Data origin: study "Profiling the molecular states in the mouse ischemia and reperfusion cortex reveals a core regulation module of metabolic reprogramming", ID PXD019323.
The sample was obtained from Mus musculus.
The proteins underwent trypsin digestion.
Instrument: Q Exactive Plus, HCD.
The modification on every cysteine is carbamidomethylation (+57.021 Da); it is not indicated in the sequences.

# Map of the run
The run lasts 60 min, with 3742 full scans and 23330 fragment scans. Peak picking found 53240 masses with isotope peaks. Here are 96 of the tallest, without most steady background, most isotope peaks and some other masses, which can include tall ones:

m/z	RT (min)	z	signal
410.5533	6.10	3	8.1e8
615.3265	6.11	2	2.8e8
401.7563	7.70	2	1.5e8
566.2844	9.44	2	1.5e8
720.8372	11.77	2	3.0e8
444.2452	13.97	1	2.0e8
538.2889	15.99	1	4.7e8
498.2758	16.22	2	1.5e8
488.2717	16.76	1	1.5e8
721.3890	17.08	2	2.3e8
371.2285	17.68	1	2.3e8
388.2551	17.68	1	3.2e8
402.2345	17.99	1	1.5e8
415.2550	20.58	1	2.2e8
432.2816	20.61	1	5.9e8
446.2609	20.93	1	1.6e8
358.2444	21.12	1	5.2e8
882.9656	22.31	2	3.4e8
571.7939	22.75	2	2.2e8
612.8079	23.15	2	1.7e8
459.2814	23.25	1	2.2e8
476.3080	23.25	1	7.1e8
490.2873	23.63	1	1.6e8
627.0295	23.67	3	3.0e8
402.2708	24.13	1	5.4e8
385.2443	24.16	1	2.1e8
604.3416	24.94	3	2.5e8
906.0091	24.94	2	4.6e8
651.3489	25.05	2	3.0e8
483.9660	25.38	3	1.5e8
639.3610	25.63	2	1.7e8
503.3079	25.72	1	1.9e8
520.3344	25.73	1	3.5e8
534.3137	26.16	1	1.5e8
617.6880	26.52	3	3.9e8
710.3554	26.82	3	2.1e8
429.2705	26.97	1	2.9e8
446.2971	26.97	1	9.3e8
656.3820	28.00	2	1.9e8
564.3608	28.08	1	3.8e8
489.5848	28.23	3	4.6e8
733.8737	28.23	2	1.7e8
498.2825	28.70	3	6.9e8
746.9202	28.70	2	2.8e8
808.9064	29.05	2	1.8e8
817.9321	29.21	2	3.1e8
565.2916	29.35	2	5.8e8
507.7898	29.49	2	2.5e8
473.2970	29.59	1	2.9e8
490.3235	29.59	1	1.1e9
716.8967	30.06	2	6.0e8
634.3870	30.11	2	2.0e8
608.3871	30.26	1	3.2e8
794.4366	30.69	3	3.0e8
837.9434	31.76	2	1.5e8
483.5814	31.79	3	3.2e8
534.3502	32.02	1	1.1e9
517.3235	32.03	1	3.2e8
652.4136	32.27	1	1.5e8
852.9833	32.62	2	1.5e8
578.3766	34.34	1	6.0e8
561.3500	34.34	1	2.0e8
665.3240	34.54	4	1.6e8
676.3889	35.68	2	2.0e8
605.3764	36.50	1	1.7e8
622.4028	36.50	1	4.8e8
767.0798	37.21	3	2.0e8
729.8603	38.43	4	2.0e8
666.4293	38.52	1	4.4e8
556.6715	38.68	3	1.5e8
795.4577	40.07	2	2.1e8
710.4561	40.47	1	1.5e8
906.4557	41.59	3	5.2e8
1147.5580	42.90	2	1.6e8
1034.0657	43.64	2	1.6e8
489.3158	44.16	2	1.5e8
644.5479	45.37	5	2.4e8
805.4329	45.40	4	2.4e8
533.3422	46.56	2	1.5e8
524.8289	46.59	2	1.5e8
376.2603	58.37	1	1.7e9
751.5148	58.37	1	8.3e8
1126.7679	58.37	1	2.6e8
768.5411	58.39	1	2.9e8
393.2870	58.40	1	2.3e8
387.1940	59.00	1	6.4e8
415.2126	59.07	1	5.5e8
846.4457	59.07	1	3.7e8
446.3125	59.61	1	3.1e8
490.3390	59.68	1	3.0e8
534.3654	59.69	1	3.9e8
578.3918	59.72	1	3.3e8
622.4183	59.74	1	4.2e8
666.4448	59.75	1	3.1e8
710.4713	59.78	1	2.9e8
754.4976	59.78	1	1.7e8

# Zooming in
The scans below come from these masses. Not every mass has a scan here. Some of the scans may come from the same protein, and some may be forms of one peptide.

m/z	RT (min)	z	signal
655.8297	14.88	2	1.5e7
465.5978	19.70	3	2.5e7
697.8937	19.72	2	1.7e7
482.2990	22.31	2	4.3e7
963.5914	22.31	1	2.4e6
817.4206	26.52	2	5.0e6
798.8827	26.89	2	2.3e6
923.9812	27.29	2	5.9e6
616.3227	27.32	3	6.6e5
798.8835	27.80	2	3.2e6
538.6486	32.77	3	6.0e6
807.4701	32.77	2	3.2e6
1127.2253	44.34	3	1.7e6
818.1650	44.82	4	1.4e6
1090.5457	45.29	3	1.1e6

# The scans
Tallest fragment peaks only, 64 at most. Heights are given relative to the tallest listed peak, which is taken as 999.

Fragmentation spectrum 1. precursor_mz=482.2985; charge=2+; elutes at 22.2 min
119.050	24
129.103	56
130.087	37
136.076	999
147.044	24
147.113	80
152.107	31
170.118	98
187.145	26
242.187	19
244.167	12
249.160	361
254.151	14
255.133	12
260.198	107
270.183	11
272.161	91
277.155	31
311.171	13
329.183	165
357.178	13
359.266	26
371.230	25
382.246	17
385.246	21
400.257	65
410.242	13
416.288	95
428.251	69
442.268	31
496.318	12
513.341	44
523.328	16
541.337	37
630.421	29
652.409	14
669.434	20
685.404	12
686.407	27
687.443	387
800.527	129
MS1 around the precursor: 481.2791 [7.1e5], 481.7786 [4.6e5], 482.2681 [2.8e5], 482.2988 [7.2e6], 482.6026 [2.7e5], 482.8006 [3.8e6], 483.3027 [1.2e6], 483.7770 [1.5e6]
First choice: YLGK[+86.0368]GVLK [90%]
Source protein: Gamma-enolase (Eno2, P17183) (or a close relative)
Peak assignments: 136.076 imm(Y) | 687.443 y6 | 249.160 a2 | 329.183 int(GK[+86.0368]G) | 800.527 y7 | 260.198 y2 | 416.288 y4 | 272.161 int(GK[+86.0368]) | 147.113 y1 | 428.251 int(GK[+86.0368]GV) | 129.103 y1-H2O | 130.087 y1-NH3 | 277.155 b2 | 442.268 int(LGK[+86.0368]G) | 630.421 y5 | 359.266 y3 | 371.230 int(K[+86.0368]GV) | 385.246 int(LGK[+86.0368]) | 242.187 y2-H2O | 244.167 int(GK[+86.0368]-CO) | 270.183 int(GVL)

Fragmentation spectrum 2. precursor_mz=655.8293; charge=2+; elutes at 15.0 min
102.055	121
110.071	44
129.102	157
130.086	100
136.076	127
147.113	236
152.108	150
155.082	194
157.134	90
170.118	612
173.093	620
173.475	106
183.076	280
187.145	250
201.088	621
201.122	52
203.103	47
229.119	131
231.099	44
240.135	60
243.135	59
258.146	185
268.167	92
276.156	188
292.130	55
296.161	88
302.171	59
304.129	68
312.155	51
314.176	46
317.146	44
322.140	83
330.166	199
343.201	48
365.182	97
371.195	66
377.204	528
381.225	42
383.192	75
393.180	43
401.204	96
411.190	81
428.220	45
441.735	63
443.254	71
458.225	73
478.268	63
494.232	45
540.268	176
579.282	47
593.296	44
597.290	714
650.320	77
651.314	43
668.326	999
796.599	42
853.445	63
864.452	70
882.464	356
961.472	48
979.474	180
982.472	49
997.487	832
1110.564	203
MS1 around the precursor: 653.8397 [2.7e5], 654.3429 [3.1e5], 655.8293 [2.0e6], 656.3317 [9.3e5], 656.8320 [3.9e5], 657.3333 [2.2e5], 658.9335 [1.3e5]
First choice: EAIDK[+86.0368]AGYTEK [90%]
Source protein: Gamma-enolase (Eno2, P17183)
Peak assignments: 668.326 y6 | 997.487 y8 | 597.290 y5 | 201.088 b2 | 173.093 a2 | 377.204 y3 | 882.464 y7 | 183.076 b2-H2O | 147.113 y1 | 1110.564 y9 | 330.166 int(DK[+86.0368]) | 276.156 y2 | 258.146 y2-H2O | 979.474 y8-H2O | 540.268 y4 | 129.102 y1-H2O | 229.119 int(ID) | 136.076 imm(Y) | 102.055 a1 | 130.086 y1-NH3 | 401.204 int(DK[+86.0368]A) | 296.161 b3-H2O | 322.140 int(GYT) | 411.190 b4-H2O | 650.320 y6-H2O | 458.225 int(DK[+86.0368]AG) | 443.254 int(IDK[+86.0368]) | 864.452 y7-H2O | 304.129 int(GYT-H2O) | 441.735 y7 2+ | 302.171 int(DK[+86.0368]-CO) | 292.130 int(AGY) | 201.122 int(ID-CO) | 343.201 int(K[+86.0368]AG) | 203.103 int(TE-CO) | 579.282 y5-H2O | 314.176 b3 | 231.099 int(TE) | 393.180 int(AGYT)

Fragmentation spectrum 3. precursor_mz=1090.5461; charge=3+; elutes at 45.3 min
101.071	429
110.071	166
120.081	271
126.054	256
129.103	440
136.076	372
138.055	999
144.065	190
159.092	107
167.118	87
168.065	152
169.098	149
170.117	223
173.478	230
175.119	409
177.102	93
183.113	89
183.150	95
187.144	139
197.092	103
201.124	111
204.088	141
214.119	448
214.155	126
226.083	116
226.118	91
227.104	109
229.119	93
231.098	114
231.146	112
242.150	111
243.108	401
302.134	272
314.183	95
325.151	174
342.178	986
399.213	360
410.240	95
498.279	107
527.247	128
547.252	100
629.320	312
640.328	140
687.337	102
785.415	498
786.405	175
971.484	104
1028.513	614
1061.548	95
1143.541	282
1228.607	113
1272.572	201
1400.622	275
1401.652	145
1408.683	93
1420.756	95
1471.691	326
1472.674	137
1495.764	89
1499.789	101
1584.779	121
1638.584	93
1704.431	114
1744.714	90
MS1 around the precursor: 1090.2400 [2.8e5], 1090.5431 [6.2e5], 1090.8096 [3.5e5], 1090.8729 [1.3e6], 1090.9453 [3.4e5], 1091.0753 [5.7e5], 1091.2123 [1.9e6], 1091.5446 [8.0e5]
First choice: VNQIGSVTEAIQACK[+86.0368]LAQEN[+0.9840]GWGVMVSHR [40%]
Source protein: Gamma-enolase (Eno2, P17183), if the peptide is right
Peak assignments: 342.178 b3 | 1028.513 y9 | 785.415 y7 | 214.119 b2 | 101.071 imm(Q) | 175.119 y1 | 243.108 int(NQ) | 399.213 y3 | 1471.691 y13 | 629.320 y5 | 1143.541 y10 | 1400.622 y12 | 302.134 int(TEA) | 1272.572 y11 | 325.151 b3-NH3 | 110.071 imm(H) | 214.155 int(QI-CO) | 1584.779 y14 | 231.098 int(TE) | 242.150 int(QI) | 201.124 int(VT) | 159.092 imm(W) | 498.279 y4 | 971.484 y8 | 197.092 b2-NH3 | 314.183 a3 | 183.113 int(VT-H2O)

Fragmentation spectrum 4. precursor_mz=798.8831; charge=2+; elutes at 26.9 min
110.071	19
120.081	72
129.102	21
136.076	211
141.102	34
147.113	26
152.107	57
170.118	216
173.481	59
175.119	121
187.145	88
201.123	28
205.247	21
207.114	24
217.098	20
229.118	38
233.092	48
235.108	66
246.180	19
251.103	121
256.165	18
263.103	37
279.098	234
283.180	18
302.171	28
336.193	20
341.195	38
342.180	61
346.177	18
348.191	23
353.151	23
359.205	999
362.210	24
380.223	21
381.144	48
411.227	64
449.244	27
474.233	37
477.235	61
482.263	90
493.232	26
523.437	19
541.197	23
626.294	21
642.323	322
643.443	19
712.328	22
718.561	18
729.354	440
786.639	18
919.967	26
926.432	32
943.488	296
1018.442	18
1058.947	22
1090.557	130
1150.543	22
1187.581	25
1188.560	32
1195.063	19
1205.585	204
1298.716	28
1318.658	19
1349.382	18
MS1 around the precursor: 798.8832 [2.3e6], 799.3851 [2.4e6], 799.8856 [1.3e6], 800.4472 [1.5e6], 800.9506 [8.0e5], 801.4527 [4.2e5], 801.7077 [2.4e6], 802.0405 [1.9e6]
First choice: YDLDFK[+86.0368]SPADPSR [90%]
Source protein: Gamma-enolase (Eno2, P17183)
Peak assignments: 359.205 y3 | 729.354 y7 | 642.323 y6 | 943.488 y8 | 279.098 b2 | 136.076 imm(Y) | 1205.585 y10 | 1090.557 y9 | 175.119 y1 | 251.103 a2 | 120.081 imm(F) | 235.108 int(DF-CO) | 477.235 int(DFK[+86.0368]) | 342.180 y3-NH3 | 341.195 y3-H2O | 229.118 int(DL) | 263.103 int(DF) | 474.233 y4 | 1188.560 y10-NH3 | 201.123 int(DL-CO) | 302.171 int(K[+86.0368]S) | 449.244 int(FK[+86.0368]S) | 1187.581 y10-H2O | 362.210 int(FK[+86.0368]) | 712.328 y7-NH3 | 1318.658 y11

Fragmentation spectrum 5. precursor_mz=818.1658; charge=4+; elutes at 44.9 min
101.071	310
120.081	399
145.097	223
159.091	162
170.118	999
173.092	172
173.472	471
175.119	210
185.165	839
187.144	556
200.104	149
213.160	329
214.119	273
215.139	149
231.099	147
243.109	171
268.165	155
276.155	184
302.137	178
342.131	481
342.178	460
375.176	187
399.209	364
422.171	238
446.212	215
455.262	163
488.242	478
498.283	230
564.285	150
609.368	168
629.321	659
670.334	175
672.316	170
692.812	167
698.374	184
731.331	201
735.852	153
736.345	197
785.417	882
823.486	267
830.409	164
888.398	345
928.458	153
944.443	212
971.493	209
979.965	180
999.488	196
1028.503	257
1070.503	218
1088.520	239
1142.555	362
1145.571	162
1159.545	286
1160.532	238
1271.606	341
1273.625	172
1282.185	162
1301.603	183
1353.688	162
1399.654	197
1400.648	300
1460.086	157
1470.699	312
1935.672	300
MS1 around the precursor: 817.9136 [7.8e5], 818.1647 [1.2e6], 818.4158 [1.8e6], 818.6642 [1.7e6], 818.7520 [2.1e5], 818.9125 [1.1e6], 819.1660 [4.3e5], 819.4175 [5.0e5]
First choice: VNQIGSVTEAIQACK[+86.0368]LAQENGWGVMVSHR picked at isotope +1 [90%]
Source protein: Gamma-enolase (Eno2, P17183)
Peak assignments: 785.417 y7 | 629.321 y5 | 342.178 b3 | 399.209 y3 | 1142.555 y10 | 1271.606 y11 | 1470.699 y13 | 101.071 imm(Q) | 1400.648 y12 isotope | 214.119 b2 | 1028.503 y9 | 498.283 y4 | 1070.503 y18-NH3 2+ | 175.119 y1 | 971.493 y8 | 1399.654 y12 | 698.374 b7 | 302.137 int(TEA) | 455.262 b4 | 159.091 imm(W) | 928.458 b9 | 735.852 y13 2+

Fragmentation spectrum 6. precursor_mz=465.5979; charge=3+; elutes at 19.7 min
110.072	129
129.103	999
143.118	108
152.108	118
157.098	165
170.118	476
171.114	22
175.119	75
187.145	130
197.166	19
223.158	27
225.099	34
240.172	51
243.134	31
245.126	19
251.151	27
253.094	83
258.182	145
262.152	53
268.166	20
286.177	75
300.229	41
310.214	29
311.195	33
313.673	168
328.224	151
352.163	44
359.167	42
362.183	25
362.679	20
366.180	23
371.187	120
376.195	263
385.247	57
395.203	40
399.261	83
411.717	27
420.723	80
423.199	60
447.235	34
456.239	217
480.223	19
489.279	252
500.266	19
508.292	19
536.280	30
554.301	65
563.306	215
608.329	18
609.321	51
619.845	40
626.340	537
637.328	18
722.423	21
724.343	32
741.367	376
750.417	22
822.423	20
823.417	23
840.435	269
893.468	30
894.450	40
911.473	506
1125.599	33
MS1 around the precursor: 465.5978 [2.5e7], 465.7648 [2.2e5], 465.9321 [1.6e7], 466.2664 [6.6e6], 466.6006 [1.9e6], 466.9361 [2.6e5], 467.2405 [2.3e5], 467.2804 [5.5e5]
First choice: GVLK[+86.0368]AVDHINSR [90%]
Source protein: Gamma-enolase (Eno2, P17183)
Peak assignments: 129.103 a2 | 626.340 y5 | 911.473 y8 | 741.367 y6 | 840.435 y7 | 376.195 y3 | 489.279 y4 | 456.239 y8 2+ | 563.306 y9 2+ | 313.673 y5 2+ | 157.098 b2 | 328.224 int(LK[+86.0368]) | 258.182 int(K[+86.0368]A-CO) | 110.072 imm(H) | 371.187 y6 2+ | 143.118 int(AV-CO) | 253.094 int(DH) | 399.261 int(LK[+86.0368]A) | 420.723 y7 2+ | 286.177 int(K[+86.0368]A) | 175.119 y1 | 554.301 y9-H2O 2+ | 423.199 int(AVDH) | 385.247 int(K[+86.0368]AV) | 262.152 y2 | 352.163 int(VDH) | 359.167 y3-NH3 | 300.229 int(LK[+86.0368]-CO) | 894.450 y8-NH3 | 619.845 y10 2+ | 225.099 int(DH-CO) | 447.235 y8-H2O 2+ | 1125.599 y9 | 724.343 y6-NH3 | 893.468 y8-H2O | 411.717 y7-H2O 2+ | 251.151 int(HI) | 223.158 int(HI-CO) | 362.183 y6-H2O 2+ | 366.180 int(DHI) | 171.114 int(AV) | 822.423 y7-H2O | 480.223 int(DHIN) | 245.126 y2-NH3 | 608.329 y5-H2O

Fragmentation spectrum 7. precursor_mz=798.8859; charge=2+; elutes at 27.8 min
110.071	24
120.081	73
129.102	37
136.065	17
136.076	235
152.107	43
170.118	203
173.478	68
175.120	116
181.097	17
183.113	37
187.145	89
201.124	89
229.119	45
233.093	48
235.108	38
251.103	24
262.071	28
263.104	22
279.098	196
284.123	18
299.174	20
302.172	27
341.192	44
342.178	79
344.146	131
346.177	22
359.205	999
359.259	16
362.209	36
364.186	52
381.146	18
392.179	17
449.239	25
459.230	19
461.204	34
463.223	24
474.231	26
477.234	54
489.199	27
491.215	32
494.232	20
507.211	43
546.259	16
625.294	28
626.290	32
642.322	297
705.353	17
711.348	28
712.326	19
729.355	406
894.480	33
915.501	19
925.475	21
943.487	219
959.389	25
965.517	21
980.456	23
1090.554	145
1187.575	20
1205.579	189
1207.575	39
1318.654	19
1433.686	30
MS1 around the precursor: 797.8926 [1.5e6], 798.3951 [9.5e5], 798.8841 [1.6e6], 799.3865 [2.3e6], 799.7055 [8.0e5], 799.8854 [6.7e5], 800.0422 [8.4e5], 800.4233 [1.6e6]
The same precursor as scan 4. Recurring here: that scan's y1, y3, y4, y6, y7, y8, y9 and y10.
First choice: YDLDFK[+86.0368]SPADPSR [90%]
Source protein: Gamma-enolase (Eno2, P17183)
Peak assignments: 359.205 y3 | 729.355 y7 | 642.322 y6 | 136.076 imm(Y) | 943.487 y8 | 279.098 b2 | 1205.579 y10 | 1090.554 y9 | 344.146 int(DLD) | 175.120 y1 | 201.124 int(DL-CO) | 342.178 y3-NH3 | 120.081 imm(F) | 477.234 int(DFK[+86.0368]) | 364.186 a3 | 229.119 int(DL) | 341.192 y3-H2O | 507.211 b4 | 235.108 int(DF-CO) | 362.209 int(FK[+86.0368]) | 491.215 int(DLDF) | 1433.686 y12 | 625.294 y6-NH3 | 711.348 y7-H2O | 302.172 int(K[+86.0368]S) | 489.199 b4-H2O | 474.231 y4 | 449.239 int(FK[+86.0368]S) | 251.103 a2 | 263.104 int(DF) | 925.475 y8-H2O | 1187.575 y10-H2O | 712.326 y7-NH3 | 284.123 int(PAD) | 392.179 b3

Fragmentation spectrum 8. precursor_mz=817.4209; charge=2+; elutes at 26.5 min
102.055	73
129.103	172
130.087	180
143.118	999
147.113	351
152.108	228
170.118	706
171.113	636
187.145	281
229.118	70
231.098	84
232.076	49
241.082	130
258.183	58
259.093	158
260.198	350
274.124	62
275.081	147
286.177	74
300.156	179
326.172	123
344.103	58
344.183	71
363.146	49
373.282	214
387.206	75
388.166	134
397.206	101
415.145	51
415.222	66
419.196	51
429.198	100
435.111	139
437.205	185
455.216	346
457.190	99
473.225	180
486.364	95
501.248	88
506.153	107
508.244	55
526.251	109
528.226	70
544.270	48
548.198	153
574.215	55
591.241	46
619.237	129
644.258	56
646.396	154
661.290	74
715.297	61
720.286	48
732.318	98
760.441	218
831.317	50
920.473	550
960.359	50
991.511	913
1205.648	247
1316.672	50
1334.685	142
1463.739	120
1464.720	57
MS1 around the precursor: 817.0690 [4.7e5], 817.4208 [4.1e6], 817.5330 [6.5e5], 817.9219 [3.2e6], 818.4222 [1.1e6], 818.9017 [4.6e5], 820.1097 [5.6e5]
First choice: AVEEK[+86.0368]ACNCLLLK [90%]
Source protein: Gamma-enolase (Eno2, P17183)
Peak assignments: 143.118 a2 | 991.511 y8 | 171.113 b2 | 920.473 y7 | 147.113 y1 | 260.198 y2 | 455.216 int(EEK[+86.0368]-H2O) | 1205.648 y9 | 760.441 y6 | 373.282 y3 | 473.225 int(EEK[+86.0368]) | 130.087 y1-NH3 | 300.156 b3 | 129.103 y1-H2O | 259.093 int(EE) | 646.396 y5 | 548.198 int(CNCL) | 275.081 int(CN) | 1334.685 y10 | 435.111 int(CNC) | 388.166 int(NCL) | 241.082 int(EE-H2O) | 326.172 int(EK[+86.0368]-H2O) | 1463.739 y11 | 506.153 int(ACNC) | 397.206 int(EK[+86.0368]A-H2O) | 429.198 b4 | 486.364 y4 | 501.248 int(NCLL) | 231.098 int(EE-CO) | 387.206 int(CLL) | 286.177 int(K[+86.0368]A) | 102.055 imm(E) | 344.183 int(EK[+86.0368]) | 229.118 int(VE) | 415.222 int(EK[+86.0368]A) | 274.124 int(CL) | 258.183 int(K[+86.0368]A-CO) | 1316.672 y10-H2O | 232.076 int(AC)

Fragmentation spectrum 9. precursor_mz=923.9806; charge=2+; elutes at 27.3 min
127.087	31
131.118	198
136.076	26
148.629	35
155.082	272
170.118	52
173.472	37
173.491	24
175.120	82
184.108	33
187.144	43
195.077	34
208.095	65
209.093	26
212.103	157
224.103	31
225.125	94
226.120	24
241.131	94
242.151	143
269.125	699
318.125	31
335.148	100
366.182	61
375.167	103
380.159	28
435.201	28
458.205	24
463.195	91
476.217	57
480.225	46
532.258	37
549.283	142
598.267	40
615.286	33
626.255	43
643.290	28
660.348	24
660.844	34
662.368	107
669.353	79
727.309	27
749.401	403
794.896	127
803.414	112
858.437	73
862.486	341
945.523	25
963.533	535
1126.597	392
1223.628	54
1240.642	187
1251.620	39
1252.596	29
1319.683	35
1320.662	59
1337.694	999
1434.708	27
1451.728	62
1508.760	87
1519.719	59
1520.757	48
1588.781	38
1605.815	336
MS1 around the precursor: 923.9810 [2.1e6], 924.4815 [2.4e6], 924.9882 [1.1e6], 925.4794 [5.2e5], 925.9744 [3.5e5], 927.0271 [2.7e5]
First choice: IQPGNPNYTLSLK[+86.0368]CR [90%]
Source protein: AP-2 complex subunit beta (Ap2b1, Q9DBG3)
Peak assignments: 1337.694 y10 | 269.125 int(PGN) | 963.533 y7 | 749.401 y5 | 1126.597 y8 | 862.486 y6 | 1605.815 y13 | 155.082 int(PG) | 1240.642 y9 | 212.103 int(NP) | 242.151 b2 | 549.283 y3 | 794.896 y13-NH3 2+ | 803.414 y13 2+ | 662.368 y4 | 375.167 int(PNY) | 335.148 y2 | 225.125 b2-NH3 | 1508.760 y12 | 175.120 y1 | 669.353 y10 2+ | 858.437 y14-H2O 2+ | 1451.728 y11 | 366.182 int(PGNP) | 1320.662 y10-NH3 | 476.217 int(PNYT) | 480.225 int(PGNPN) | 1588.781 y13-NH3 | 532.258 y3-NH3 | 1319.683 y10-H2O | 660.844 y10-NH3 2+ | 184.108 int(NP-CO) | 127.087 int(PG-CO) | 318.125 y2-NH3 | 643.290 int(PGNPNY) | 1434.708 y11-NH3 | 136.076 imm(Y) | 945.523 y7-H2O | 660.348 y10-H2O 2+ | 226.120 int(QP)

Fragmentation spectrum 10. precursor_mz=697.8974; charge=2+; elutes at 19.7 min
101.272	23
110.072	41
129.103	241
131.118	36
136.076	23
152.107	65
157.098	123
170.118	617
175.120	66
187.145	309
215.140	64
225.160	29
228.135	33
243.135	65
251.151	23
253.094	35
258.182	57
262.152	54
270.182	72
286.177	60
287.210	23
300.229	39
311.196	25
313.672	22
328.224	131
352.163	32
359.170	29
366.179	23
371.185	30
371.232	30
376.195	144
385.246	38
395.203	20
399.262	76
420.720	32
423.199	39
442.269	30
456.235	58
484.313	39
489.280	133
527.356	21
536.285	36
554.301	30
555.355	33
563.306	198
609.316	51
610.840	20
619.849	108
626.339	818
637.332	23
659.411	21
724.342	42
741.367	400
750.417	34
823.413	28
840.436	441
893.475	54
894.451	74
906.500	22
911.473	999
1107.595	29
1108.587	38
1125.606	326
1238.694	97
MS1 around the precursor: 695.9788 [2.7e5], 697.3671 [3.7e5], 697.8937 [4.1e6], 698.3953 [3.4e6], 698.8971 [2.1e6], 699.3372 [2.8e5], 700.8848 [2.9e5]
The same neutral mass as scan 6, at another charge and at about the same time. The peaks in common include scan 6's y6 2+, y7, y7 2+, y8, y8 2+, y9, y9 2+ and y10 2+.
First choice: GVLK[+86.0368]AVDHINSR [90%]
Source protein: Gamma-enolase (Eno2, P17183)
Peak assignments: 911.473 y8 | 626.339 y5 | 840.436 y7 | 741.367 y6 | 1125.606 y9 | 129.103 a2 | 563.306 y9 2+ | 376.195 y3 | 489.280 y4 | 328.224 int(LK[+86.0368]) | 157.098 b2 | 619.849 y10 2+ | 1238.694 y10 | 399.262 int(LK[+86.0368]A) | 894.451 y8-NH3 | 270.182 b3 | 175.120 y1 | 286.177 int(K[+86.0368]A) | 456.235 y8 2+ | 258.182 int(K[+86.0368]A-CO) | 262.152 y2 | 609.316 y5-NH3 | 724.342 y6-NH3 | 110.072 imm(H) | 300.229 int(LK[+86.0368]-CO) | 423.199 int(AVDH) | 484.313 b4 | 1108.587 y9-NH3 | 385.246 int(K[+86.0368]AV) | 253.094 int(DH) | 228.135 int(IN) | 555.355 b5 | 352.163 int(VDH) | 420.720 y7 2+ | 554.301 y9-H2O 2+ | 371.185 y6 2+ | 359.170 y3-NH3 | 1107.595 y9-H2O | 823.413 y7-NH3 | 366.179 int(DHI) | 251.151 int(HI) | 906.500 b8 | 527.356 a5 | 610.840 b11 2+

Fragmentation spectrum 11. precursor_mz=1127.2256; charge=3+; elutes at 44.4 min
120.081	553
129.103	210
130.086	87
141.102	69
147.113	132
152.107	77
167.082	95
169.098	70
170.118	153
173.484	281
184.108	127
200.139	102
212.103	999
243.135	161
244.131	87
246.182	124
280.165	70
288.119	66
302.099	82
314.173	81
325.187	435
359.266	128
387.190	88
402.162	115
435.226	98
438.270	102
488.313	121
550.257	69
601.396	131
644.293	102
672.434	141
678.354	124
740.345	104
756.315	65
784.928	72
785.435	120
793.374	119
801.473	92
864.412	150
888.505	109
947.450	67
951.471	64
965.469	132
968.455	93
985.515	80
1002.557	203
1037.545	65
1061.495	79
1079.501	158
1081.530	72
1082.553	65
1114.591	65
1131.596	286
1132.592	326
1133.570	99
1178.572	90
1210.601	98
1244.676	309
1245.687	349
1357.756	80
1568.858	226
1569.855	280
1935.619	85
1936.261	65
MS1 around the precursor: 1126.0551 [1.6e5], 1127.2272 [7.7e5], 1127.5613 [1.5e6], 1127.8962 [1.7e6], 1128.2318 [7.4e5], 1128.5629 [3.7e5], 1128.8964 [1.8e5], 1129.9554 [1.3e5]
First choice: DKYGK[+86.0368]DATNVGDEGGFAPNILENSEALELVK [65%]; or DK[+86.0368]YGKDATNVGDEGGFAPNILENSEALELVK [25%]
These differ only in where the modification sits.
Source protein: Gamma-enolase (Eno2, P17183)
Peak assignments under the best match: 212.103 int(PN) | 120.081 imm(F) | 325.187 int(PNI) | 1245.687 y11 isotope | 1132.592 y10 isotope | 1244.676 y11 | 1131.596 y10 | 1569.855 y14 isotope | 1568.858 y14 | 129.103 y1-H2O | 1002.557 y9 | 243.135 int(LE) | 1079.501 b9 | 864.412 b7 | 672.434 y6 | 147.113 y1 | 965.469 b8 | 601.396 y5 | 359.266 y3 | 184.108 int(PN-CO) | 246.182 y2 | 678.354 b5 | 488.313 y4 | 785.435 y14 2+ isotope | 793.374 b6 | 402.162 int(DATN) | 888.505 y8 | 740.345 b13 2+ | 438.270 int(PNIL) | 435.226 int(YGK[+86.0368]) | 801.473 y7 | 1178.572 b10 | 387.190 int(GK[+86.0368]D) | 244.131 b2 | 130.086 y1-NH3 | 302.099 int(GDE) | 314.173 int(EAL) | 985.515 y9-NH3 | 1357.756 y12 | 1061.495 b9-H2O | 784.928 y14 2+ | 169.098 int(AP) | 141.102 int(AP-CO) | 947.450 b8-H2O | 288.119 int(DAT)

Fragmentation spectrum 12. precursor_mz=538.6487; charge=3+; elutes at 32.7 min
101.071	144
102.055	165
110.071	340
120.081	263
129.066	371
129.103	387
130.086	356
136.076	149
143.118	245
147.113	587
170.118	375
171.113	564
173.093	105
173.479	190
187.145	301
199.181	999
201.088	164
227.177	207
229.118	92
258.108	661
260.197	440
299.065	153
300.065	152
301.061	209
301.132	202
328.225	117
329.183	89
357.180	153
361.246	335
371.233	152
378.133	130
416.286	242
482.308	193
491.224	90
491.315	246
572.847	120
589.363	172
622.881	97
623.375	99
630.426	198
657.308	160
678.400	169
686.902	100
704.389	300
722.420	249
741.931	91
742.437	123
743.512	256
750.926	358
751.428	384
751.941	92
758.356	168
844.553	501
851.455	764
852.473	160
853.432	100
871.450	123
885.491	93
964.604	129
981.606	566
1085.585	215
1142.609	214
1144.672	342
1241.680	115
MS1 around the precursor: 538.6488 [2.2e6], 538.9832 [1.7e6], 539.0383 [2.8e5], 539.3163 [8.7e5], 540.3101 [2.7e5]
First choice: LGAEVYHTLK[+86.0368]GVIK [90%]
Source protein: Gamma-enolase (Eno2, P17183)
Peak assignments: 258.108 int(GAE) | 147.113 y1 | 981.606 y8 | 171.113 b2 | 844.553 y7 | 260.197 y2 | 129.103 y1-H2O | 751.428 y13 2+ isotope | 750.926 y13 2+ | 130.086 y1-NH3 | 1144.672 y9 | 110.071 imm(H) | 743.512 y6 | 722.420 y12 2+ | 491.315 y8 2+ | 143.118 a2 | 416.286 y4 | 630.426 y5 | 482.308 y8-H2O 2+ | 102.055 imm(E) | 357.180 int(GAEV) | 371.233 int(K[+86.0368]GV) | 136.076 imm(Y) | 742.437 y13-H2O 2+ isotope | 572.847 y9 2+ | 853.432 b8-H2O | 686.902 y11 2+ | 741.931 y13-H2O 2+

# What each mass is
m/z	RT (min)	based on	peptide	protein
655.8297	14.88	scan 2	EAIDK[+86.0368]AGYTEK	Eno2
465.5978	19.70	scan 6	GVLK[+86.0368]AVDHINSR	Eno2
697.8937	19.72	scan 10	GVLK[+86.0368]AVDHINSR	Eno2
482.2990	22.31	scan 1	YLGK[+86.0368]GVLK	Eno2 (or a close relative)
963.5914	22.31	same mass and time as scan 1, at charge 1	YLGK[+86.0368]GVLK	Eno2 (or a close relative)
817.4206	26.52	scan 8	AVEEK[+86.0368]ACNCLLLK	Eno2
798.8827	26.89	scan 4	YDLDFK[+86.0368]SPADPSR	Eno2
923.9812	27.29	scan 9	IQPGNPNYTLSLK[+86.0368]CR	Ap2b1
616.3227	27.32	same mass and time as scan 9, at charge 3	IQPGNPNYTLSLK[+86.0368]CR	Ap2b1
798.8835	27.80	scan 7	YDLDFK[+86.0368]SPADPSR	Eno2
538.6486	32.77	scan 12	LGAEVYHTLK[+86.0368]GVIK	Eno2
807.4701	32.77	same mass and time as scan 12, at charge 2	LGAEVYHTLK[+86.0368]GVIK	Eno2
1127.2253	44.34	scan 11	DKYGK[+86.0368]DATNVGDEGGFAPNILENSEALELVK (site uncertain)	Eno2
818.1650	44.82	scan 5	VNQIGSVTEAIQACK[+86.0368]LAQENGWGVMVSHR picked at isotope +1	Eno2
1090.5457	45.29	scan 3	VNQIGSVTEAIQACK[+86.0368]LAQEN[+0.9840]GWGVMVSHR (only a guess)	Eno2, if the peptide is right

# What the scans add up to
- Scans 1, 2, 4, 5, 6, 7, 8, 10, 11 and 12: 8 peptides of Gamma-enolase (Eno2, P17183). These scans cover residues 57-72, 184-239, 257-269 and 331-372 of its 434 residues. 1 of the peptides could also come from a close relative. Scan 3 may belong here too.